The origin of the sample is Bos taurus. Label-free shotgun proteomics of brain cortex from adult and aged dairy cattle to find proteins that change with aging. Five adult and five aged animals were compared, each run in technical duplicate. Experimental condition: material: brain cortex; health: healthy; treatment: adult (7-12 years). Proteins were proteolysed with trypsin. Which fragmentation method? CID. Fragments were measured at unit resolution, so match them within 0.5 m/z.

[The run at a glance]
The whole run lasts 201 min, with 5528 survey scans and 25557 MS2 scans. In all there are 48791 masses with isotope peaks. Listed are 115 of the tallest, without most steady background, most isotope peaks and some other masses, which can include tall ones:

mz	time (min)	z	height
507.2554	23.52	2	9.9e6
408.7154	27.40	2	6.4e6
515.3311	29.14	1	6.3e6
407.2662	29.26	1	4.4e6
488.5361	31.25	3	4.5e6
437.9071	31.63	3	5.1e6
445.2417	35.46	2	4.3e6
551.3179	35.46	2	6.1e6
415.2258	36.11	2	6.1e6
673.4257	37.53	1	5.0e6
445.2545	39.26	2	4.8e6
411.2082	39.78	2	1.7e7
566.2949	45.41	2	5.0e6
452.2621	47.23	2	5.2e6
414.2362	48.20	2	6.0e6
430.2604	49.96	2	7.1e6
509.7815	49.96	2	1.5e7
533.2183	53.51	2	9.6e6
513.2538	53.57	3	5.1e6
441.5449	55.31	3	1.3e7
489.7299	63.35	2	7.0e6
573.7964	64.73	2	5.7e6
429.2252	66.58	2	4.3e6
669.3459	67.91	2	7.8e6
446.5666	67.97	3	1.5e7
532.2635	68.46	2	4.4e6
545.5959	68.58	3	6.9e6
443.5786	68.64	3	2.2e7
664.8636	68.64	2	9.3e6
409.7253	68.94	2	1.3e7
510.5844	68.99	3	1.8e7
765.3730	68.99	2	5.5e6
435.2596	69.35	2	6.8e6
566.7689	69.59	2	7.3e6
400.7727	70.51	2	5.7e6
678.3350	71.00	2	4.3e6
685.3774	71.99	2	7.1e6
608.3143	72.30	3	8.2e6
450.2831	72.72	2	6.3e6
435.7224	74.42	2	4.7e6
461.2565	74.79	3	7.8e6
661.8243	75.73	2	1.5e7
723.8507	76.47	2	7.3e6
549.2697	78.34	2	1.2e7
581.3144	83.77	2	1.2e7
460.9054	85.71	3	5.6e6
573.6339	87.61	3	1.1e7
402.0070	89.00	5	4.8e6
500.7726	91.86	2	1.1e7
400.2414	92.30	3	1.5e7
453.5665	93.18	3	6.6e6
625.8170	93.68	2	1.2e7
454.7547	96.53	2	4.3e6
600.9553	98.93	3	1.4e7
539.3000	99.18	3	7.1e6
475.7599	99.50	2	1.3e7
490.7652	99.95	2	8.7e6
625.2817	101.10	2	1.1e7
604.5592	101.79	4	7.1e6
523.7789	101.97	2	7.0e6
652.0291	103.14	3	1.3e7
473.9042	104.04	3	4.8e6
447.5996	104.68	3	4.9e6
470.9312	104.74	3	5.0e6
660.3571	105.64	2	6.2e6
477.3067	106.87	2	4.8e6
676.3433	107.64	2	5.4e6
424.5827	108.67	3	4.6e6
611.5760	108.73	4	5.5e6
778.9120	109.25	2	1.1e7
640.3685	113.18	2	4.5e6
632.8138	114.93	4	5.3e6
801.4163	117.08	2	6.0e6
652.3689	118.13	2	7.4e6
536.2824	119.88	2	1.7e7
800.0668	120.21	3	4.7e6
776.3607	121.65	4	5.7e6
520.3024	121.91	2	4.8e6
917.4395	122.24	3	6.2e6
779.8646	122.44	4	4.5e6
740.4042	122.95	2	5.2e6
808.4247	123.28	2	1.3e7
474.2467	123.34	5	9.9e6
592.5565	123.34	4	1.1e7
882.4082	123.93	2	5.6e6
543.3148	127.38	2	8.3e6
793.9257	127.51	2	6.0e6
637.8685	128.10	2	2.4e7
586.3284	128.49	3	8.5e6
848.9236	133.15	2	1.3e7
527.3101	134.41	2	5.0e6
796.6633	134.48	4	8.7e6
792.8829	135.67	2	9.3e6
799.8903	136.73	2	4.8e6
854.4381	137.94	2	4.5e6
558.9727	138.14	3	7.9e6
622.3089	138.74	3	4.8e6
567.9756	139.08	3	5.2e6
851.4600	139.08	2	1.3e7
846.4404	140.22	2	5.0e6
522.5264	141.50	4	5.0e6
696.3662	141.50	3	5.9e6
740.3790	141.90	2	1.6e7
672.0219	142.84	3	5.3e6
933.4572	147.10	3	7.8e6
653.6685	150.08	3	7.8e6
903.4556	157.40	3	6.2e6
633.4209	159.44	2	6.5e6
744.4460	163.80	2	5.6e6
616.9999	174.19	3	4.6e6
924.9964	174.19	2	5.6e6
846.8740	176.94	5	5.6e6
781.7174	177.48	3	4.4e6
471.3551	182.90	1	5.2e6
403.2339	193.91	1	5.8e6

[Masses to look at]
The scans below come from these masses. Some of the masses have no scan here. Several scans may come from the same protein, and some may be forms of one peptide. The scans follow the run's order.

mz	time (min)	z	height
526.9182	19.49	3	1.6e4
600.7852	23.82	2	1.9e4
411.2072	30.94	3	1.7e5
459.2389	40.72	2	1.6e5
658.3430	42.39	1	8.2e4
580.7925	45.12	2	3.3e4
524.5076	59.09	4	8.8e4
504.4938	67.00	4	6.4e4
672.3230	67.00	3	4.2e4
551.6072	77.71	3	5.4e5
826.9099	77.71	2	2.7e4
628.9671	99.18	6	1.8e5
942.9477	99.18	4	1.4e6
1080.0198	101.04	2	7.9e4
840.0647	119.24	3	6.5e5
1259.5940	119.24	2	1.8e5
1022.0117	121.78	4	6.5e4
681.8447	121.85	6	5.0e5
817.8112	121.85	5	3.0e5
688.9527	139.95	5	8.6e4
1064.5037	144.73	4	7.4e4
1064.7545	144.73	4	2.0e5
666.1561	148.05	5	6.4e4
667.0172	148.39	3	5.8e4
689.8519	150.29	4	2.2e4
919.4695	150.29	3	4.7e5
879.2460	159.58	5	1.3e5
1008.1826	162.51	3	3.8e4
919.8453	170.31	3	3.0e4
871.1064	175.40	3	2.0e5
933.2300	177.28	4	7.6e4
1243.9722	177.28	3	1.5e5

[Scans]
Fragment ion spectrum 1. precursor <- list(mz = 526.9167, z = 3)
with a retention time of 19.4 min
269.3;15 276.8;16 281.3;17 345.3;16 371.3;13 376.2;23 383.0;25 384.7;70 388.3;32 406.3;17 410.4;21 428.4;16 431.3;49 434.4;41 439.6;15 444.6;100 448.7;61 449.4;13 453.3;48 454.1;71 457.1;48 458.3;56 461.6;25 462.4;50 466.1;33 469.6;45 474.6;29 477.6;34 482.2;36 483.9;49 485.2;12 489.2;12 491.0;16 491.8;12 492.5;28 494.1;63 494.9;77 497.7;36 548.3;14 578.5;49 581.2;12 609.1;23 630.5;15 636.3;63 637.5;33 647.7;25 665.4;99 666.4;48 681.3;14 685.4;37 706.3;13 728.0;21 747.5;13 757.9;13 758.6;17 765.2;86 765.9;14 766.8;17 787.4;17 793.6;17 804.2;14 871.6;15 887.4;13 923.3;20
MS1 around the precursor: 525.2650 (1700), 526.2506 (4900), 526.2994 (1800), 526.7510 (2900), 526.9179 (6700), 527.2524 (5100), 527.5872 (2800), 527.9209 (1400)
Matched peaks: nothing assigned
Possible sequences: no confident match

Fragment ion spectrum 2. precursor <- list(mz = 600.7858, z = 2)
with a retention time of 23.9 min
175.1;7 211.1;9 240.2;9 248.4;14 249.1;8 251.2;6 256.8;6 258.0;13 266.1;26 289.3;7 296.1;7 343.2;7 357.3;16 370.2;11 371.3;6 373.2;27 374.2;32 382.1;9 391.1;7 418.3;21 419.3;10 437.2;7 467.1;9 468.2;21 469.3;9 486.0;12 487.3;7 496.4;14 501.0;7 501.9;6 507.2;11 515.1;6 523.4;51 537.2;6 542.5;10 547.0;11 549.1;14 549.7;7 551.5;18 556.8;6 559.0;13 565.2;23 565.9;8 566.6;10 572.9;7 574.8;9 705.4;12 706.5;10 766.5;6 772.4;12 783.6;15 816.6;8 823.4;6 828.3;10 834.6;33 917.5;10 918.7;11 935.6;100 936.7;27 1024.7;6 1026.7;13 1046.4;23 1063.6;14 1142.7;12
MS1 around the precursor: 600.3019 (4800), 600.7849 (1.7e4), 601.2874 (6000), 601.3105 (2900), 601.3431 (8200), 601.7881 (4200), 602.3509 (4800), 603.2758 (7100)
Matched peaks: {"y1": 175.1, "y4": 418.3, "y7": 705.4, "y8": 834.6, "y9": 935.6, "y10": 1063.6, "b2": 266.1, "b4": 496.4, "b7": 783.6, "b10": 1026.7, "y3-H2O": 343.2, "y8-H2O": 816.6, "y9-H2O": 917.5, "y10-H2O++": 523.4, "b2-H2O": 248.4, "b7-NH3": 766.5, "b8-NH3": 823.4, "a4 or y9++": 468.2, "y9 13C": 936.7}
Possible sequences:
1. HQTETGEGSVR, probability 99%

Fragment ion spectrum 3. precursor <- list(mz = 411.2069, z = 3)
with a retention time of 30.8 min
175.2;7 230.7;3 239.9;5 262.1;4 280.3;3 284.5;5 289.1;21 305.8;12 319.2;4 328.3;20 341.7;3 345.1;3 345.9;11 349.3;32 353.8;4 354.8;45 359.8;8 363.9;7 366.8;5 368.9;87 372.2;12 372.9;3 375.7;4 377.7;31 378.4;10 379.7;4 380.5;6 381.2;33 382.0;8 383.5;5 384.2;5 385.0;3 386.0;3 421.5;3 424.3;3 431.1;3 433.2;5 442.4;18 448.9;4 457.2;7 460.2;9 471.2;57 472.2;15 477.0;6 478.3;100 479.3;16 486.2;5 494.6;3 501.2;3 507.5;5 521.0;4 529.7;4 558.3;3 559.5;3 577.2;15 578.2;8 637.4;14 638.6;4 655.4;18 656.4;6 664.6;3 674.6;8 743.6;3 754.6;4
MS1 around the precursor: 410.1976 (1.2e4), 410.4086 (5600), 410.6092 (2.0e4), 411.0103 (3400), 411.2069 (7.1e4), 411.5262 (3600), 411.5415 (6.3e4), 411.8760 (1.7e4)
Matched peaks: {"y3": 349.3, "y4": 478.3, "y5": 577.2, "y7++": 381.2, "b5": 471.2, "b7": 655.4, "b7++": 328.3, "b8++": 377.7, "b9++": 442.4, "y4-H2O": 460.2, "y7-H2O++": 372.2, "b7-H2O": 637.4, "b8-H2O++": 368.9, "b5 13C": 472.2, "y4 13C": 479.3, "y5 13C": 578.2, "b7 13C": 656.4}
Possible sequences:
1. RAGGEPSVESSR, probability 99%

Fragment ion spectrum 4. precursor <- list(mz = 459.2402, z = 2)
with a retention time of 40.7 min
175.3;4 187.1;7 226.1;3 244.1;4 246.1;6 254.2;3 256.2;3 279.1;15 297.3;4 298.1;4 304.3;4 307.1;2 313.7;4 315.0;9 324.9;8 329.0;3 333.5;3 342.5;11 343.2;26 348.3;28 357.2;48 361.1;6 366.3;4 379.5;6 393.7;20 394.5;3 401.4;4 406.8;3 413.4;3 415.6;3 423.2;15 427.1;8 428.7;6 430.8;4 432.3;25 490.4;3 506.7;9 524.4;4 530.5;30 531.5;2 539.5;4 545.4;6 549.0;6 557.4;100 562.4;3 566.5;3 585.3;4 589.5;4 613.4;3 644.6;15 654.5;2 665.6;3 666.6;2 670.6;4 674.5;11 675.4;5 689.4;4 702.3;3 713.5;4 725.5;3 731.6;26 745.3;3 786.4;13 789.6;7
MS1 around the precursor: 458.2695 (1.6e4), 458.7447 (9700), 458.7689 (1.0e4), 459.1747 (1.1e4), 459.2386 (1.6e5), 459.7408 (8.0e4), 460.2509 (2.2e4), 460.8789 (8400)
Matched peaks: {"y1": 175.3, "y5": 557.4, "y5++": 279.1, "y6": 644.6, "y7": 731.6, "b2": 187.1, "b4": 361.1, "y7-H2O++": 357.2, "b3-H2O": 256.2, "b4-H2O": 343.2, "b8-H2O": 725.5}
Possible sequences:
1. ADSSPTLAR, probability 95%

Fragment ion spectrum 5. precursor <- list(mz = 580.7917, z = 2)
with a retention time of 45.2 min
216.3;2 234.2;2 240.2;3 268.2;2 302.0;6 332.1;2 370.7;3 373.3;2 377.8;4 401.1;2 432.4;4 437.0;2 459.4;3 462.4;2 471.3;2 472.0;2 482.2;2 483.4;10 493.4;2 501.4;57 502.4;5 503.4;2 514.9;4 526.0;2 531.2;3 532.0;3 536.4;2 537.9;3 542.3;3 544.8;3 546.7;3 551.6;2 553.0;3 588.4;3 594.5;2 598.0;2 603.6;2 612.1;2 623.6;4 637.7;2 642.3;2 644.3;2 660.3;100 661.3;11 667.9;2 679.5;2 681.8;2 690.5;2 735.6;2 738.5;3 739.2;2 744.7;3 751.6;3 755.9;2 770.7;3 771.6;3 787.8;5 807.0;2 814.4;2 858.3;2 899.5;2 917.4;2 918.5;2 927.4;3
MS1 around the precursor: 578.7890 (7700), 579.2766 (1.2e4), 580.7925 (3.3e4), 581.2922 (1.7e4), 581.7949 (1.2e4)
Matched peaks: {"y2": 234.2, "y5": 501.4, "b5": 660.3, "b7": 814.4, "b8": 927.4, "y5-H2O": 483.4, "y8-H2O": 858.3, "b6-H2O": 739.2, "y5 13C": 502.4, "b5 13C": 661.3}
Possible sequences:
1. RQEMDPGLSK, probability 65%

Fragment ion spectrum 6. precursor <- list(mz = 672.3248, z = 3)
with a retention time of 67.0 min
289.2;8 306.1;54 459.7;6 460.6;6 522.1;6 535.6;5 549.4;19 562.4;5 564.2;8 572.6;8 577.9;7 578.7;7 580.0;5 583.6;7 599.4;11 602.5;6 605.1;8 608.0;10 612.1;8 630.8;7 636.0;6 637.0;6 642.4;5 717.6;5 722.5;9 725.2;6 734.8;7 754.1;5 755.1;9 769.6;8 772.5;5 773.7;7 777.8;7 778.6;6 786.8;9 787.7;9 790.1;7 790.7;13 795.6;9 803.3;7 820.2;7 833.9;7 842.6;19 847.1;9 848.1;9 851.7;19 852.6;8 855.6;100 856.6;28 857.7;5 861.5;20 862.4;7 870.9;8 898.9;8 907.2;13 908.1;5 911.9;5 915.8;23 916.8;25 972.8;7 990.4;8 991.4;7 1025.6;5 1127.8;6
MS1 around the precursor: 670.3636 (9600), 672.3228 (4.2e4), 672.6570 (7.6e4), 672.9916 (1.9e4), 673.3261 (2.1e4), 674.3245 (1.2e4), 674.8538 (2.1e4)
Matched peaks: {"y2": 306.1, "y4": 549.4, "y6": 790.7, "y7": 861.5, "y8": 990.4, "y9": 1127.8, "y9++": 564.2, "y10++": 608.0, "y12++": 722.5, "y13++": 786.8, "y14++": 851.7, "y16++": 972.8, "b9": 1025.6, "b10++": 577.9, "b15++": 855.6, "y6-H2O": 772.5, "y14-H2O++": 842.6, "y15-H2O++": 907.2, "y7 13C": 862.4}
Possible sequences:
1. ALEEETKSHEAQIQDMR, probability 99%

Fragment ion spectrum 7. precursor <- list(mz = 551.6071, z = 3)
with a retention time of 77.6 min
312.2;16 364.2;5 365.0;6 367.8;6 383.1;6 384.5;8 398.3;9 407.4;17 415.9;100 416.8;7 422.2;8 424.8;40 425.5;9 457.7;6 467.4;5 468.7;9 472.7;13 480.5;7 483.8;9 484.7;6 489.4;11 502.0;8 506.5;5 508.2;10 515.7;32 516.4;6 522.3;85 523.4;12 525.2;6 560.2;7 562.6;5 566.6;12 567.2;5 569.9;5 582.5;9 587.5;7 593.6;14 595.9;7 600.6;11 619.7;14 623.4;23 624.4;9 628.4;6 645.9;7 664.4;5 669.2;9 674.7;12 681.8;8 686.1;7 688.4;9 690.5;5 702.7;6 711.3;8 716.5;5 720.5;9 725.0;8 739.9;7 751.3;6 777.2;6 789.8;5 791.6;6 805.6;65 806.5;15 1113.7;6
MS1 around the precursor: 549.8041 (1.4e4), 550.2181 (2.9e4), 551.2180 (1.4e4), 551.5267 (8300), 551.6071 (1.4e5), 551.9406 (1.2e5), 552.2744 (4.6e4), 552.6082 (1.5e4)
Matched peaks: {"y3": 425.5, "y4": 522.3, "y5": 623.4, "y5++": 312.2, "y7++": 424.8, "b6": 593.6, "b7": 690.5, "b8": 805.6, "b10++": 515.7, "b11++": 566.6, "b14++": 739.9, "y3-H2O": 407.4, "y7-H2O++": 415.9, "b11-H2O": 1113.7, "y4 13C": 523.4, "y5 13C": 624.4, "b8 13C": 806.5}
Possible sequences:
1. DVAHLGPDPQTPYSR, probability 99%

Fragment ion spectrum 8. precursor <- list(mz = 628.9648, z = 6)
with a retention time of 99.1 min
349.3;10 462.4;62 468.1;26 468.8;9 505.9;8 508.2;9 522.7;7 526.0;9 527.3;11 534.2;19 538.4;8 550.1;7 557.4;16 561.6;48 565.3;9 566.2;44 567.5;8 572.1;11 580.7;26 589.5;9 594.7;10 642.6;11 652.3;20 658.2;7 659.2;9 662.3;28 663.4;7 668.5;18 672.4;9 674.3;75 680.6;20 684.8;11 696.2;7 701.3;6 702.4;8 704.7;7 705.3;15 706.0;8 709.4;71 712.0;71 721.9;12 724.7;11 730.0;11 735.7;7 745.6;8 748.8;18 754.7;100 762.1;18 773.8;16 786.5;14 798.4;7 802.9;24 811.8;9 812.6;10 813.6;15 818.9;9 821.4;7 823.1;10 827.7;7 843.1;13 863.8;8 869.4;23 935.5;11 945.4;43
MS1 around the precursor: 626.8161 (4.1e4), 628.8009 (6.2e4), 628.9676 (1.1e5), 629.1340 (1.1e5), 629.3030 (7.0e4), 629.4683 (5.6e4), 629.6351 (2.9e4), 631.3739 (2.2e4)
Matched peaks: {"y3": 349.3, "y4": 462.4, "y8": 935.5, "b18+++": 674.3, "b19+++": 712.0, "y7-NH3": 821.4, "y5 or b10++": 561.6, "y14++ or b20+++": 754.7}
Possible sequences:
1. HGGYKPTDEHKTDLNPDNLQ[+0.9840]GGDDLDPNYVLSSR, probability 20%
2. HGGYKPTDEHKTDLNPDNLQGGDDLDPNYVLSSR via the M+1 peak, probability 15%
3. HGGYKPTDEHKTDLN[+0.9840]PDNLQGGDDLDPNYVLSSR, probability 15%
4. HGGYKPTDEHKTDLNPDN[+0.9840]LQGGDDLDPNYVLSSR, probability 15%

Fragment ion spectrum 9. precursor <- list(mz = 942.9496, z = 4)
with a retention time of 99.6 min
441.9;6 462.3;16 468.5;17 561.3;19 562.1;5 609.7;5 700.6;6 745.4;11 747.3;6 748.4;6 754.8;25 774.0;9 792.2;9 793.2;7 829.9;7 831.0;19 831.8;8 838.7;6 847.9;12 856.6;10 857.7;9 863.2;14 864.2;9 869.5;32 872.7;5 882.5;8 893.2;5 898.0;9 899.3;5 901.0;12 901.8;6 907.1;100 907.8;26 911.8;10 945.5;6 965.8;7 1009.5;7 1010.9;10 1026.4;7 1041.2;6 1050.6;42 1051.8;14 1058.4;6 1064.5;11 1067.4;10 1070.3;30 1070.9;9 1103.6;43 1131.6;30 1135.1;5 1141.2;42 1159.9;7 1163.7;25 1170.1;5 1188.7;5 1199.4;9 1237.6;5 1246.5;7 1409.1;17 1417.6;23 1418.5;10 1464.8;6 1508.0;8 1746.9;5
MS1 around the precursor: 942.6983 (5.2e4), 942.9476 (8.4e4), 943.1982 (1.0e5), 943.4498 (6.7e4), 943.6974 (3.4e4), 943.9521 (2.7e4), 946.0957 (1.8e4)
Matched peaks: {"y4": 462.3, "y5": 561.3, "y8++": 468.5, "y9": 1050.6, "y10": 1163.7, "y14": 1508.0, "b8": 856.6, "b15++": 847.9, "b18++": 1010.9, "b19++": 1067.4, "b20++": 1131.6, "b21+++": 774.0, "b22++": 1188.7, "b24+++": 869.5, "b25+++": 907.1, "b26++": 1417.6, "b30+++": 1103.6, "b31+++": 1141.2, "b32+++": 1170.1, "b20+++ or y14++": 754.8, "b29+++ or y29-H2O+++": 1070.3, "b26-H2O++ or b26-NH3++": 1409.1, "y9 13C": 1051.8}
Possible sequences:
1. HGGYKPTDEHKTDLN[+0.9840]PDNLQGGDDLDPNYVLSSR, probability 65%
2. HGGYKPTDEHKTDLNPDN[+0.9840]LQGGDDLDPNYVLSSR, probability 5%
The fragments leave the site open.

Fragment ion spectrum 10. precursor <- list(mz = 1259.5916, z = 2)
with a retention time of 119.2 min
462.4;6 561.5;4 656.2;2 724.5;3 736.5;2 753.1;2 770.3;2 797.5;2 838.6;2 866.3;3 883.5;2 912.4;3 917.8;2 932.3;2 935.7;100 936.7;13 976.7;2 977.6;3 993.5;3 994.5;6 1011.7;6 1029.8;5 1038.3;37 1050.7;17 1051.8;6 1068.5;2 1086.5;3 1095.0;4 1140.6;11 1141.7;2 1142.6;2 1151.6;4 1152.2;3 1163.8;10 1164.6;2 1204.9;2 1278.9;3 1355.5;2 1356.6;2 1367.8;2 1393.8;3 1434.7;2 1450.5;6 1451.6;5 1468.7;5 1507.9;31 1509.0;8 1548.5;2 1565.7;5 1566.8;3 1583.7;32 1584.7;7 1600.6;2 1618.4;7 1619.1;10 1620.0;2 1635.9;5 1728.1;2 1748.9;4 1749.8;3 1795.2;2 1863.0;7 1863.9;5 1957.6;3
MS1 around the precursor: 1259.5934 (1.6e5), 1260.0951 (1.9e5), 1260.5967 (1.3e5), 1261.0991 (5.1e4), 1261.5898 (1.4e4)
Matched peaks: {"y4": 462.4, "y5": 561.5, "y6": 724.5, "y7": 838.6, "y8": 935.7, "y9": 1050.7, "y10": 1163.8, "y11": 1278.9, "y12": 1393.8, "y14": 1507.9, "y15": 1635.9, "y16": 1748.9, "y17": 1863.0, "y19++": 1038.3, "b8": 883.5, "b9": 1011.7, "b14": 1468.7, "b15": 1583.7, "b9-H2O": 993.5, "b9-NH3": 994.5, "b15-H2O": 1565.7, "y8 13C": 936.7, "y14 13C": 1509.0, "b15 13C": 1584.7, "y16 13C": 1749.8, "y17 13C": 1863.9}
Possible sequences:
1. TDLNPDNLQGGDDLDPNYVLSSR, probability 99%

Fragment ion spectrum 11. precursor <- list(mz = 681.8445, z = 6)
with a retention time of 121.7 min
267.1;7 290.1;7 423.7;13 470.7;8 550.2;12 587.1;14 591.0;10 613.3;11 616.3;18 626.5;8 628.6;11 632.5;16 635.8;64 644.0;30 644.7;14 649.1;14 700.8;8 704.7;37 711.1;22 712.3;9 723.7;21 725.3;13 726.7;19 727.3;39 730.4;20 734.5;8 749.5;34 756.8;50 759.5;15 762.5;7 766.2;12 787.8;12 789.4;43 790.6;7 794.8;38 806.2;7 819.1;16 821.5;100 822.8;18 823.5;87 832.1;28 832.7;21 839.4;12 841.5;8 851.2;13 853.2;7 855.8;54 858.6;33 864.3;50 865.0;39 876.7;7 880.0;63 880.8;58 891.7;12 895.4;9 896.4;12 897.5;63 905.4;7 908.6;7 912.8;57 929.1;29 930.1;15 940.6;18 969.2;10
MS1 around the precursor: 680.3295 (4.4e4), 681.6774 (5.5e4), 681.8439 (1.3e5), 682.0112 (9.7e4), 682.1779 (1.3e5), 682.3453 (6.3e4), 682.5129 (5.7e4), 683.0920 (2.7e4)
Matched peaks: {"y15++": 832.1, "y22+++": 821.5, "y23+++": 864.3, "y24+++": 897.5, "b3-H2O": 290.1, "b5-H2O": 550.2}
Possible sequences:
1. GSYMEVEDNRSQVETDDLILKPGVVHVIDIDRGEEK via the M+1 peak, probability 70%
2. GSYMEVEDN[+0.9840]RSQVETDDLILKPGVVHVIDIDRGEEK, probability 10%
A deamidated peptide is hard to tell from a heavier isotope of the unmodified one.

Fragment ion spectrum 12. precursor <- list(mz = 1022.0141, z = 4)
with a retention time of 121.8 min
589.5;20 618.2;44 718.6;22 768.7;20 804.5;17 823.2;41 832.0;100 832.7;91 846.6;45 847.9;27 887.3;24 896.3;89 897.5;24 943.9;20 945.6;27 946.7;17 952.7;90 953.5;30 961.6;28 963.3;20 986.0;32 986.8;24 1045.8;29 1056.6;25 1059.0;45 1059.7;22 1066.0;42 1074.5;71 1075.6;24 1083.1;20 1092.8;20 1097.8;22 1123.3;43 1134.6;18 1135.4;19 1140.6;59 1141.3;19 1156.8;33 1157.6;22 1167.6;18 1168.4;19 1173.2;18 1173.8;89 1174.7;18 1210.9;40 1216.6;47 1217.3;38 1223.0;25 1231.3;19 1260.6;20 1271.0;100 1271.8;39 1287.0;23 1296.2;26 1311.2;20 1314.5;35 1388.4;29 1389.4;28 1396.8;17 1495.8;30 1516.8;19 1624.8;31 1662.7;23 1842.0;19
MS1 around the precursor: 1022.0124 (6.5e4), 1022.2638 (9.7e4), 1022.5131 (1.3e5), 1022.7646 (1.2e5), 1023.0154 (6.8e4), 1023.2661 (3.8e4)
Matched peaks: {"y5": 618.2, "y7": 846.6, "y8": 961.6, "y9": 1074.5, "y10": 1173.8, "y15++": 832.0, "y16++": 896.3, "y17++": 952.7, "y19++": 1066.0, "y20++": 1123.3, "y22++": 1231.3, "y23++": 1296.2, "y28+++": 1059.0, "y30+++": 1140.6, "y32+++": 1216.6, "y34+++": 1314.5, "b12": 1396.8, "b13": 1495.8, "b14": 1624.8, "b22++": 1260.6, "b25++": 1388.4, "b31+++": 1156.8, "b34+++": 1271.0, "y23-H2O++": 1287.0, "y9-H2O or y19-H2O++": 1056.6, "y9 13C": 1075.6, "y10 13C": 1174.7}
Possible sequences:
1. GSYMEVEDNRSQVETDDLILKPGVVHVIDIDRGEEK, probability 99%

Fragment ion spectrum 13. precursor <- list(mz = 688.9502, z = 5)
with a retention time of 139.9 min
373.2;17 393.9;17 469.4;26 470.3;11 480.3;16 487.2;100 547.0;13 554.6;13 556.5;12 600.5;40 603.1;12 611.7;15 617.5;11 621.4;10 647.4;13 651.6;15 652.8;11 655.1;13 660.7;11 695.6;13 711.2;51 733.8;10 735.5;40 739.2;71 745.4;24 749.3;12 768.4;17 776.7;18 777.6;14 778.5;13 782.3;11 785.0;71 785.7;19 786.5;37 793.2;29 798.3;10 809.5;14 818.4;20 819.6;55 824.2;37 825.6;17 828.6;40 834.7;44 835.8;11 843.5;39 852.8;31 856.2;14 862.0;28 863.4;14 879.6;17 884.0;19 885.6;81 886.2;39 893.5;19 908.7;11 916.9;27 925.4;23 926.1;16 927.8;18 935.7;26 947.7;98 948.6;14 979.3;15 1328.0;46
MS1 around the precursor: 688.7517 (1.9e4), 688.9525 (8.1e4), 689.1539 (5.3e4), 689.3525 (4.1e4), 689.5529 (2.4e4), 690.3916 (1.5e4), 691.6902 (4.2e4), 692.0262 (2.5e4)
Matched peaks: {"y3": 373.2, "y4": 487.2, "y5": 600.5, "y6": 786.5, "y6++": 393.9, "y9++": 554.6, "y14++": 843.5, "b5": 556.5, "b13++": 735.5, "b14++": 785.0, "b15++": 828.6, "b17++": 935.7, "b18++": 979.3, "b22+++": 824.2, "b23+++": 862.0, "b24++": 1328.0, "b24+++": 885.6, "b25+++": 947.7, "y4-H2O": 469.4, "y6-H2O": 768.4, "b15-H2O++": 819.6, "y4-H2O 13C": 470.3}
Possible sequences:
1. AAEFHKLNC[+57.0215]EVLGVSVDSQFTHLAWINTPR via the M+1 peak, probability 60%
2. AAEFHKLNC[+57.0215]EVLGVSVDSQ[+0.9840]FTHLAWINTPR, probability 15%
3. AAEFHKLN[+0.9840]C[+57.0215]EVLGVSVDSQFTHLAWINTPR, probability 5%

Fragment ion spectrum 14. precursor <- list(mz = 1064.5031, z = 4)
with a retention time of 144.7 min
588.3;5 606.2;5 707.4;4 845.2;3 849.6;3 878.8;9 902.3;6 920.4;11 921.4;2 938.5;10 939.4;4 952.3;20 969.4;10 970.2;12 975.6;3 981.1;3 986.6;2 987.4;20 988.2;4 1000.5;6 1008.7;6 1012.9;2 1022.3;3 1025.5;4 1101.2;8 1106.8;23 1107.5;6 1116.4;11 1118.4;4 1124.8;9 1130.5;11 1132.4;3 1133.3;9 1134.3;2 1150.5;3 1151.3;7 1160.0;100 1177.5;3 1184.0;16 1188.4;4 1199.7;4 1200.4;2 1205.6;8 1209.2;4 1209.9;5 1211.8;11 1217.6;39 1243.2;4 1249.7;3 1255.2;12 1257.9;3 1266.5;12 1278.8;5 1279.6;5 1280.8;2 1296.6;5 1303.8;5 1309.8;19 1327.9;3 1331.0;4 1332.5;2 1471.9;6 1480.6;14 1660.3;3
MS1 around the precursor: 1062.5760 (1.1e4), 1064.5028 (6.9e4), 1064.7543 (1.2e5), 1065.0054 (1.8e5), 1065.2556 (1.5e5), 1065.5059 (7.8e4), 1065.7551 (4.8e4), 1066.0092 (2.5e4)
Matched peaks: {"y10": 1188.4, "y15++": 878.8, "y16++": 952.3, "y17++": 1008.7, "y19++": 1116.4, "y20++": 1160.0, "y21++": 1209.2, "y22++": 1266.5, "y26++": 1480.6, "y26+++": 987.4, "y29+++": 1106.8, "y30+++": 1130.5, "y32+++": 1217.6, "b7": 606.2, "b8": 707.4, "b10": 938.5, "b13": 1296.6, "b19++": 969.4, "b20++": 1012.9, "b7-H2O": 588.3, "b10-H2O": 920.4, "y33+++ or b35+++": 1255.2, "b10-H2O 13C": 921.4, "b10 13C": 939.4}
Possible sequences:
1. GGSGAYITC[+57.0215]APFNPTTENVSTNIFPLLEDHTSENKTDEK, probability 99%

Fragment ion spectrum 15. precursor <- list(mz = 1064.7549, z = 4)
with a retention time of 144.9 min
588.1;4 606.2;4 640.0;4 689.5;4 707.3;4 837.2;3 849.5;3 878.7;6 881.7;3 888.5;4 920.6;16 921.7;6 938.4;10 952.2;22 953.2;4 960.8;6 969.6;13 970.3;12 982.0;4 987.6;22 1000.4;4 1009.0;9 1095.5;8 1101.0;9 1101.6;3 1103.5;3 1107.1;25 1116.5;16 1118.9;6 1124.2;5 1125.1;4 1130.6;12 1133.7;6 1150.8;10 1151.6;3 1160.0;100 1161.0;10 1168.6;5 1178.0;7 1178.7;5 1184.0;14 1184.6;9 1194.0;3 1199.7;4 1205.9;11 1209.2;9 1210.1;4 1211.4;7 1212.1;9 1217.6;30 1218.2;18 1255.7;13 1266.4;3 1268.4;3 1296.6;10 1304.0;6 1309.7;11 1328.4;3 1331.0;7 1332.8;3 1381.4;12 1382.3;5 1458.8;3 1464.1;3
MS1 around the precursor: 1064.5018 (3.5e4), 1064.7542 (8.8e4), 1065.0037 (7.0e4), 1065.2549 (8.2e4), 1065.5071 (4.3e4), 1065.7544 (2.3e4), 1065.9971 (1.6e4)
Matched peaks: {"y17++": 1009.0, "y19++": 1116.5, "y20++": 1160.0, "y26+++": 987.6, "y29+++": 1107.1, "y30+++": 1130.6, "y31+++": 1184.0, "y32+++": 1217.6, "y34+++": 1309.7, "b7": 606.2, "b8": 707.3, "b10": 938.4, "b13": 1296.6, "b19++": 969.6, "y33+++ or b35+++": 1255.7, "y37+++ or y24++": 1381.4}
Possible sequences:
1. GGSGAYITC[+57.0215]APFNPTTENVSTNIFPLLEDHTSEN[+0.9840]KTDEK, probability 40%
2. GGSGAYITC[+57.0215]APFNPTTENVSTNIFPLLEDHTSENKTDEK via the M+1 peak, probability 15%
3. GGSGAYITC[+57.0215]APFNPTTENVSTN[+0.9840]IFPLLEDHTSENKTDEK, probability 15%

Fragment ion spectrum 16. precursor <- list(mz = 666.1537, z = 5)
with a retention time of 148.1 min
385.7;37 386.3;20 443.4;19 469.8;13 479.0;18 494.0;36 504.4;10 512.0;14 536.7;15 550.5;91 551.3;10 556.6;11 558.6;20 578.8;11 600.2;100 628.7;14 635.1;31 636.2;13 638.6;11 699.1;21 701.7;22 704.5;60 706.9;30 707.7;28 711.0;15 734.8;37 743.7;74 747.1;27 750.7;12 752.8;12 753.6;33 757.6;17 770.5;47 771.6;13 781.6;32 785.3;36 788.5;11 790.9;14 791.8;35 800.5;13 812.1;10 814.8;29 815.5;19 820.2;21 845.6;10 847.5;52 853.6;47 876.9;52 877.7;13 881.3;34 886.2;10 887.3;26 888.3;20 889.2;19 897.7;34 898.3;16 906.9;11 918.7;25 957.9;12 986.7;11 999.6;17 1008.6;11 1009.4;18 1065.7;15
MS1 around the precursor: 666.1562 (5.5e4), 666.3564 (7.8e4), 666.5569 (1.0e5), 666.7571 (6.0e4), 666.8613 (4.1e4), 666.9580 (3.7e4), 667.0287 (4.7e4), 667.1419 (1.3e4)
Matched peaks: {"y8++": 443.4, "y9++": 494.0, "y10++": 550.5, "y13++": 706.9, "y14++": 788.5, "b8++": 479.0, "b15++": 820.2, "b16++": 876.9, "b17++": 957.9, "b18++": 1008.6, "b20+++": 743.7, "b7++ or y7++": 385.7, "y7 or b7": 770.5, "y23+++ or b23+++": 853.6}
Possible sequences:
1. NRPTSITWDGLDPGKLYTLVLTDPDAPSRK, probability 99%

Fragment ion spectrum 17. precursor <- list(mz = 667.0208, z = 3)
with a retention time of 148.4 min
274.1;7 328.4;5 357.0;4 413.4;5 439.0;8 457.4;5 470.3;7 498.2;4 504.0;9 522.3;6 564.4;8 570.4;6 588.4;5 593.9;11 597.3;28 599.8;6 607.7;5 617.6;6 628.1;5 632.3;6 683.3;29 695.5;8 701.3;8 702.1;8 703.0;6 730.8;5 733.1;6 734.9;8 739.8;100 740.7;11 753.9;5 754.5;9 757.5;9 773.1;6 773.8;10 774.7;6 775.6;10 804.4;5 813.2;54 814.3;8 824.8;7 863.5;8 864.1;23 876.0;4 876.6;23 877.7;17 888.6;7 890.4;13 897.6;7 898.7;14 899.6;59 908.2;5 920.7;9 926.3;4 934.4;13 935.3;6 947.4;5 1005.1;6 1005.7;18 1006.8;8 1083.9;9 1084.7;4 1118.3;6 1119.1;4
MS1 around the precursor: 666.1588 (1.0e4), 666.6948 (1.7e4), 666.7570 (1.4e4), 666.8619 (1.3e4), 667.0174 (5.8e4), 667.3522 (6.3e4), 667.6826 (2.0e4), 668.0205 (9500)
Matched peaks: {"y8": 1005.7, "y10++": 597.3, "y12++": 683.3, "y13++": 739.8, "y14++": 813.2, "y15++": 863.5, "b3": 274.1, "b5": 522.3, "b15++": 775.6, "y7 or y17++": 934.4, "y8 13C": 1006.8}
Possible sequences:
1. MAATFIGNSTAIQ[+0.9840]ELFKR, probability 80%
2. MAATFIGN[+0.9840]STAIQELFKR, probability 5%
The fragments leave the site open.

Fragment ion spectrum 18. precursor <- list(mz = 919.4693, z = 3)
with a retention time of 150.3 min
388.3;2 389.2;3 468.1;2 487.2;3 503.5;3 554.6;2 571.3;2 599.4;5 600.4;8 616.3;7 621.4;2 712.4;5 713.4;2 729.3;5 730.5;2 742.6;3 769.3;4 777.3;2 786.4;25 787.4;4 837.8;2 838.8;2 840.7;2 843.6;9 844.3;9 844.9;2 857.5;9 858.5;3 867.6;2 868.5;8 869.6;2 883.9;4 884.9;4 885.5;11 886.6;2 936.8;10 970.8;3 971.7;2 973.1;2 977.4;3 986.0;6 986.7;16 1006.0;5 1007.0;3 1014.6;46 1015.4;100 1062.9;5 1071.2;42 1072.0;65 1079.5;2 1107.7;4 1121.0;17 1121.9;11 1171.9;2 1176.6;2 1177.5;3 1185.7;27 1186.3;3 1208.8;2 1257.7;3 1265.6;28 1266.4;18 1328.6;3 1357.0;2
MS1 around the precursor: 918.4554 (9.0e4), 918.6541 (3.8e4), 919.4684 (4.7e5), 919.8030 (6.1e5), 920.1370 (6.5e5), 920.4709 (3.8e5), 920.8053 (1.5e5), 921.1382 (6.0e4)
Matched peaks: {"y4": 487.2, "y5": 600.4, "y7": 857.5, "y9": 1107.7, "y12++": 742.6, "y14++": 843.6, "y16++": 936.8, "y18++": 1014.6, "y19++": 1071.2, "y20++": 1121.0, "y22++": 1265.6, "y22+++": 844.3, "b3": 388.3, "b5": 616.3, "b6": 729.3, "b8": 885.5, "b6-NH3": 712.4, "b8-NH3": 868.5, "y6 or b7": 786.4, "b6-NH3 13C": 713.4, "y7 13C": 858.5, "b8-NH3 13C": 869.6, "b8 13C": 886.6}
Possible sequences:
1. LNC[+57.0215]EVLGVSVDSQFTHLAWINTPR, probability 99%

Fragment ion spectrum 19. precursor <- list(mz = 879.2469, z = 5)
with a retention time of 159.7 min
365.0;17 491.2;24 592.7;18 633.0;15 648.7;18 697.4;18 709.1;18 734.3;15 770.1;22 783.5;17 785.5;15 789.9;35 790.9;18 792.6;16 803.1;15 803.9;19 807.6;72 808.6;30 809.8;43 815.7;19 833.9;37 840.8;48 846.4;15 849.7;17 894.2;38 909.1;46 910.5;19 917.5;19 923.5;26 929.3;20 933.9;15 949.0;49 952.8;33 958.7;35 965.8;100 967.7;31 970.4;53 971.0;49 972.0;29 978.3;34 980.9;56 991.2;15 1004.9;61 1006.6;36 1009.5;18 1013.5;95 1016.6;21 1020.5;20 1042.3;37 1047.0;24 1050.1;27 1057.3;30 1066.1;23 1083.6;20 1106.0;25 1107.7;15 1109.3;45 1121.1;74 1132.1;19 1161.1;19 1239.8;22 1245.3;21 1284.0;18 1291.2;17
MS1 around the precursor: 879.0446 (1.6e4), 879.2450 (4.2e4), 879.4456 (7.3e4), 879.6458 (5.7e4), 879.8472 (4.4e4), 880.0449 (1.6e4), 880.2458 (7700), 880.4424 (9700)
Matched peaks: nothing assigned
Possible sequences: none found

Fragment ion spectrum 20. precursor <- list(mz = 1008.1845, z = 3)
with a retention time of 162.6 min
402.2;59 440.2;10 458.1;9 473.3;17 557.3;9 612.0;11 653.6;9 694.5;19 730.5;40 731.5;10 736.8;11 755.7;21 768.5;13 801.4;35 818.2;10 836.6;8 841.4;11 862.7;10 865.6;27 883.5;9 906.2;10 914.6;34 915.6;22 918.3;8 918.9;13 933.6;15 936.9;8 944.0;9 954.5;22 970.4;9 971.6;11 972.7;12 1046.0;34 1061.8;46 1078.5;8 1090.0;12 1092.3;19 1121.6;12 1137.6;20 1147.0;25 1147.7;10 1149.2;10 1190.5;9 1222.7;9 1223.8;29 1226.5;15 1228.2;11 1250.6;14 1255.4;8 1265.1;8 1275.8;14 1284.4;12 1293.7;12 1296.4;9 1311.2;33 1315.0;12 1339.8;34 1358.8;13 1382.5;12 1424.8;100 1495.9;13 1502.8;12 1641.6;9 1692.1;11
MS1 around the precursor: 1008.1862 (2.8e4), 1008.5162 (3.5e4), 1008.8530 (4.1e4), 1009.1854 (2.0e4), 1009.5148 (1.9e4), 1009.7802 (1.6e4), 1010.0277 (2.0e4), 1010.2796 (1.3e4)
Matched peaks: {"y3": 402.2, "y4": 473.3, "y6": 730.5, "y7": 801.4, "y8": 914.6, "y8++": 458.1, "y9": 1061.8, "b7": 841.4, "b8": 954.5, "b12": 1339.8, "b13": 1502.8, "b23++": 1275.8, "b24++": 1311.2, "b26++": 1424.8, "b11-H2O": 1222.7, "b18-H2O++": 972.7, "b19-H2O++": 1046.0, "b21++ or y21-H2O++": 1147.0, "y6 13C": 731.5, "y8 13C": 915.6}
Possible sequences:
1. IPLQMEELNTAVYSSDGLFIAQEANLR, probability 90%

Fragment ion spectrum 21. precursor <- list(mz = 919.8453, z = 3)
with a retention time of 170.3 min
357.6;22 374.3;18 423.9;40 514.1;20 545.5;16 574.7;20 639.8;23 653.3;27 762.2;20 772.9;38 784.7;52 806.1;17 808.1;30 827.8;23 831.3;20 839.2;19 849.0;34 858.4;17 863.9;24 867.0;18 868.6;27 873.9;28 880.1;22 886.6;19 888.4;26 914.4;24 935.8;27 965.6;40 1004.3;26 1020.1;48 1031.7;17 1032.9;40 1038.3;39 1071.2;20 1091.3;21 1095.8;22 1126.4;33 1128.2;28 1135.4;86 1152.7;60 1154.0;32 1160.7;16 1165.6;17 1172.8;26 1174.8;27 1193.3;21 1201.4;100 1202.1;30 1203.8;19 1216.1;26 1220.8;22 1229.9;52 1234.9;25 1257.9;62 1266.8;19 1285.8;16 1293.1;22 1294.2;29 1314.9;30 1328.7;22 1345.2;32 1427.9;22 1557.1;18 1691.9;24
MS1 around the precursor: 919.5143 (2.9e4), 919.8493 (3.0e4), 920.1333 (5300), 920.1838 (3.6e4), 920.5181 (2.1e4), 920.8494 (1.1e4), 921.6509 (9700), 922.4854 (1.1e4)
Matched peaks: nothing assigned
Possible sequences: unknown

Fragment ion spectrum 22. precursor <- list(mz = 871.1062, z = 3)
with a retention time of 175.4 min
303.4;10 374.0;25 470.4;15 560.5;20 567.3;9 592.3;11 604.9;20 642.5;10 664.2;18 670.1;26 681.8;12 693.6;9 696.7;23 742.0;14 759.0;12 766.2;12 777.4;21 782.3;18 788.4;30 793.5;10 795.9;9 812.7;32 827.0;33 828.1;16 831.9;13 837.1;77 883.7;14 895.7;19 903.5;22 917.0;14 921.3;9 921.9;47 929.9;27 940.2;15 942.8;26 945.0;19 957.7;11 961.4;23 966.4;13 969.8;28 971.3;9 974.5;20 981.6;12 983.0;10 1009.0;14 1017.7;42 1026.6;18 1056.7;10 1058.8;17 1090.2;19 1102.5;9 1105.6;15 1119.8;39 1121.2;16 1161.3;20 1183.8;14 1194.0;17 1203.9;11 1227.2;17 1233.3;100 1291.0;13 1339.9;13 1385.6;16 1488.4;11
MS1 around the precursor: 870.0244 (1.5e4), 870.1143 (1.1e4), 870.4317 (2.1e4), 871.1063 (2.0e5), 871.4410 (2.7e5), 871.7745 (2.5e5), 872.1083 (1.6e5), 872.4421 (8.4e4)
Matched peaks: {"y4": 560.5, "y7": 921.9, "y11": 1339.9, "y16++": 966.4, "y20++": 1194.0, "b7": 812.7, "b9": 1056.7, "b12++": 693.6, "b17++": 961.4, "b18++": 1026.6, "b19++": 1119.8, "b20++": 1183.8, "b21++": 1233.3, "y7-H2O": 903.5, "b15-H2O++": 837.1, "b18-H2O++": 1017.7}
Possible sequences:
1. QPIQITMPFTDIGTFETMWQVK, probability 90%

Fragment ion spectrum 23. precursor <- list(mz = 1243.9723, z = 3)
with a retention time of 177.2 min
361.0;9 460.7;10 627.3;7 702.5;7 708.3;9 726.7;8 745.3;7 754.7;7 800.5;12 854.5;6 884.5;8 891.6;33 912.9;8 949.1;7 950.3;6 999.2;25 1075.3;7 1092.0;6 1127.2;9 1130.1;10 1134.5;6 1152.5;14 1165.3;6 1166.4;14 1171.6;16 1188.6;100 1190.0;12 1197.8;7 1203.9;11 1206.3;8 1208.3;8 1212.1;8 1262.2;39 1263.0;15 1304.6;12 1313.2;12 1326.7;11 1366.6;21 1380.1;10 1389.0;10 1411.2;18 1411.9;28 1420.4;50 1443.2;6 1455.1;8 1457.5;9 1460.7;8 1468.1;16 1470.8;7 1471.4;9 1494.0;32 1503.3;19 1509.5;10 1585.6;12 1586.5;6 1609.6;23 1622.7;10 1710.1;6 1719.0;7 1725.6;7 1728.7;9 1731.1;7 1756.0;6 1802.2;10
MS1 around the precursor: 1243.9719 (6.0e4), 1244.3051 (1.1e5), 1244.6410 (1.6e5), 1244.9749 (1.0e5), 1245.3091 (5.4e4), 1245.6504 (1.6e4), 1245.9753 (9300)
Matched peaks: {"y9": 891.6, "y12": 1188.6, "b6": 627.3, "b9": 884.5, "b14": 1460.7, "b28++": 1420.4, "b35++": 1719.0, "b7-H2O": 708.3, "b17-H2O": 1725.6, "b24-H2O++": 1206.3, "b28-H2O++": 1411.2, "b23++ or y12-NH3": 1171.6}
Possible sequences:
1. EQPGNTVSAGQEDFPSVLLETAASLPSLSPLSAAAFK, probability 90%

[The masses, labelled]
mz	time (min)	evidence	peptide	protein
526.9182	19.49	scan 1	no label	-
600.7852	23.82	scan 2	HQTETGEGSVR	MADD
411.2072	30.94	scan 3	RAGGEPSVESSR	DPYSL2
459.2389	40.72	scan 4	ADSSPTLAR	RTN4
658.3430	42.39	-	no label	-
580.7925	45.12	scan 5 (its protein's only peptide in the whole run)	RQEMDPGLSK (uncertain)	SORBS2, if the peptide is right (rests on one peptide)
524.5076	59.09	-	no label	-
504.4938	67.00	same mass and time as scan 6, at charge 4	ALEEETKSHEAQIQDMR	MYH10
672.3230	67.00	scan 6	ALEEETKSHEAQIQDMR	MYH10
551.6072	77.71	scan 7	DVAHLGPDPQTPYSR	DPYSL2
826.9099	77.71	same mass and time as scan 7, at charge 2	DVAHLGPDPQTPYSR	DPYSL2
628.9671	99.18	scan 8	HGGYKPTDEHKTDLNPDNLQ[+0.9840]GGDDLDPNYVLSSR (only a guess)	CKB, if the peptide is right
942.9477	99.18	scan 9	HGGYKPTDEHKTDLN[+0.9840]PDNLQGGDDLDPNYVLSSR (uncertain)	CKB, if the peptide is right
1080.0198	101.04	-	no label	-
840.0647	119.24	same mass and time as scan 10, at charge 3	TDLNPDNLQGGDDLDPNYVLSSR	CKB
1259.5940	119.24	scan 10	TDLNPDNLQGGDDLDPNYVLSSR	CKB
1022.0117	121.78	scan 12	GSYMEVEDNRSQVETDDLILKPGVVHVIDIDRGEEK	AQP4
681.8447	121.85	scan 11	GSYMEVEDNRSQVETDDLILKPGVVHVIDIDRGEEK via the M+1 peak (uncertain)	AQP4, if the peptide is right
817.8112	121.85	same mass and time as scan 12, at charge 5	GSYMEVEDNRSQVETDDLILKPGVVHVIDIDRGEEK	AQP4
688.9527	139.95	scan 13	AAEFHKLNC[+57.0215]EVLGVSVDSQFTHLAWINTPR via the M+1 peak (uncertain)	PRDX2, if the peptide is right
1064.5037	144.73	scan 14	GGSGAYITC[+57.0215]APFNPTTENVSTNIFPLLEDHTSENKTDEK	RTN4
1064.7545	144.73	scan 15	GGSGAYITC[+57.0215]APFNPTTENVSTNIFPLLEDHTSEN[+0.9840]KTDEK (only a guess)	RTN4, if the peptide is right
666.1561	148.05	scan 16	NRPTSITWDGLDPGKLYTLVLTDPDAPSRK	PEBP1
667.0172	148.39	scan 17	MAATFIGNSTAIQ[+0.9840]ELFKR (site uncertain)	TUBB4A
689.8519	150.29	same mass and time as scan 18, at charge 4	LNC[+57.0215]EVLGVSVDSQFTHLAWINTPR	PRDX2
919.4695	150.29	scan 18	LNC[+57.0215]EVLGVSVDSQFTHLAWINTPR	PRDX2
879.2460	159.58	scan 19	no label	-
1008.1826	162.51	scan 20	IPLQMEELNTAVYSSDGLFIAQEANLR	RTN4
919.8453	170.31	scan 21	no label	-
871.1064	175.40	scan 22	QPIQITMPFTDIGTFETMWQVK	CNRIP1
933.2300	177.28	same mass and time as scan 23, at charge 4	EQPGNTVSAGQEDFPSVLLETAASLPSLSPLSAAAFK	RTN4
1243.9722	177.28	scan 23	EQPGNTVSAGQEDFPSVLLETAASLPSLSPLSAAAFK	RTN4

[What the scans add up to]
- Scans 3 and 7: 2 peptides of Dihydropyrimidinase-related protein 2 (DPYSL2, A0A3Q1MFI5). These scans cover residues 70-84 and 88-99 of its 677 residues.
- Scans 4, 14, 20 and 23: 4 peptides of Reticulon (RTN4, F1N405). These scans cover residues 218-254, 465-503, 838-864 and 889-897 of its 1230 residues. Scan 15 may belong here too.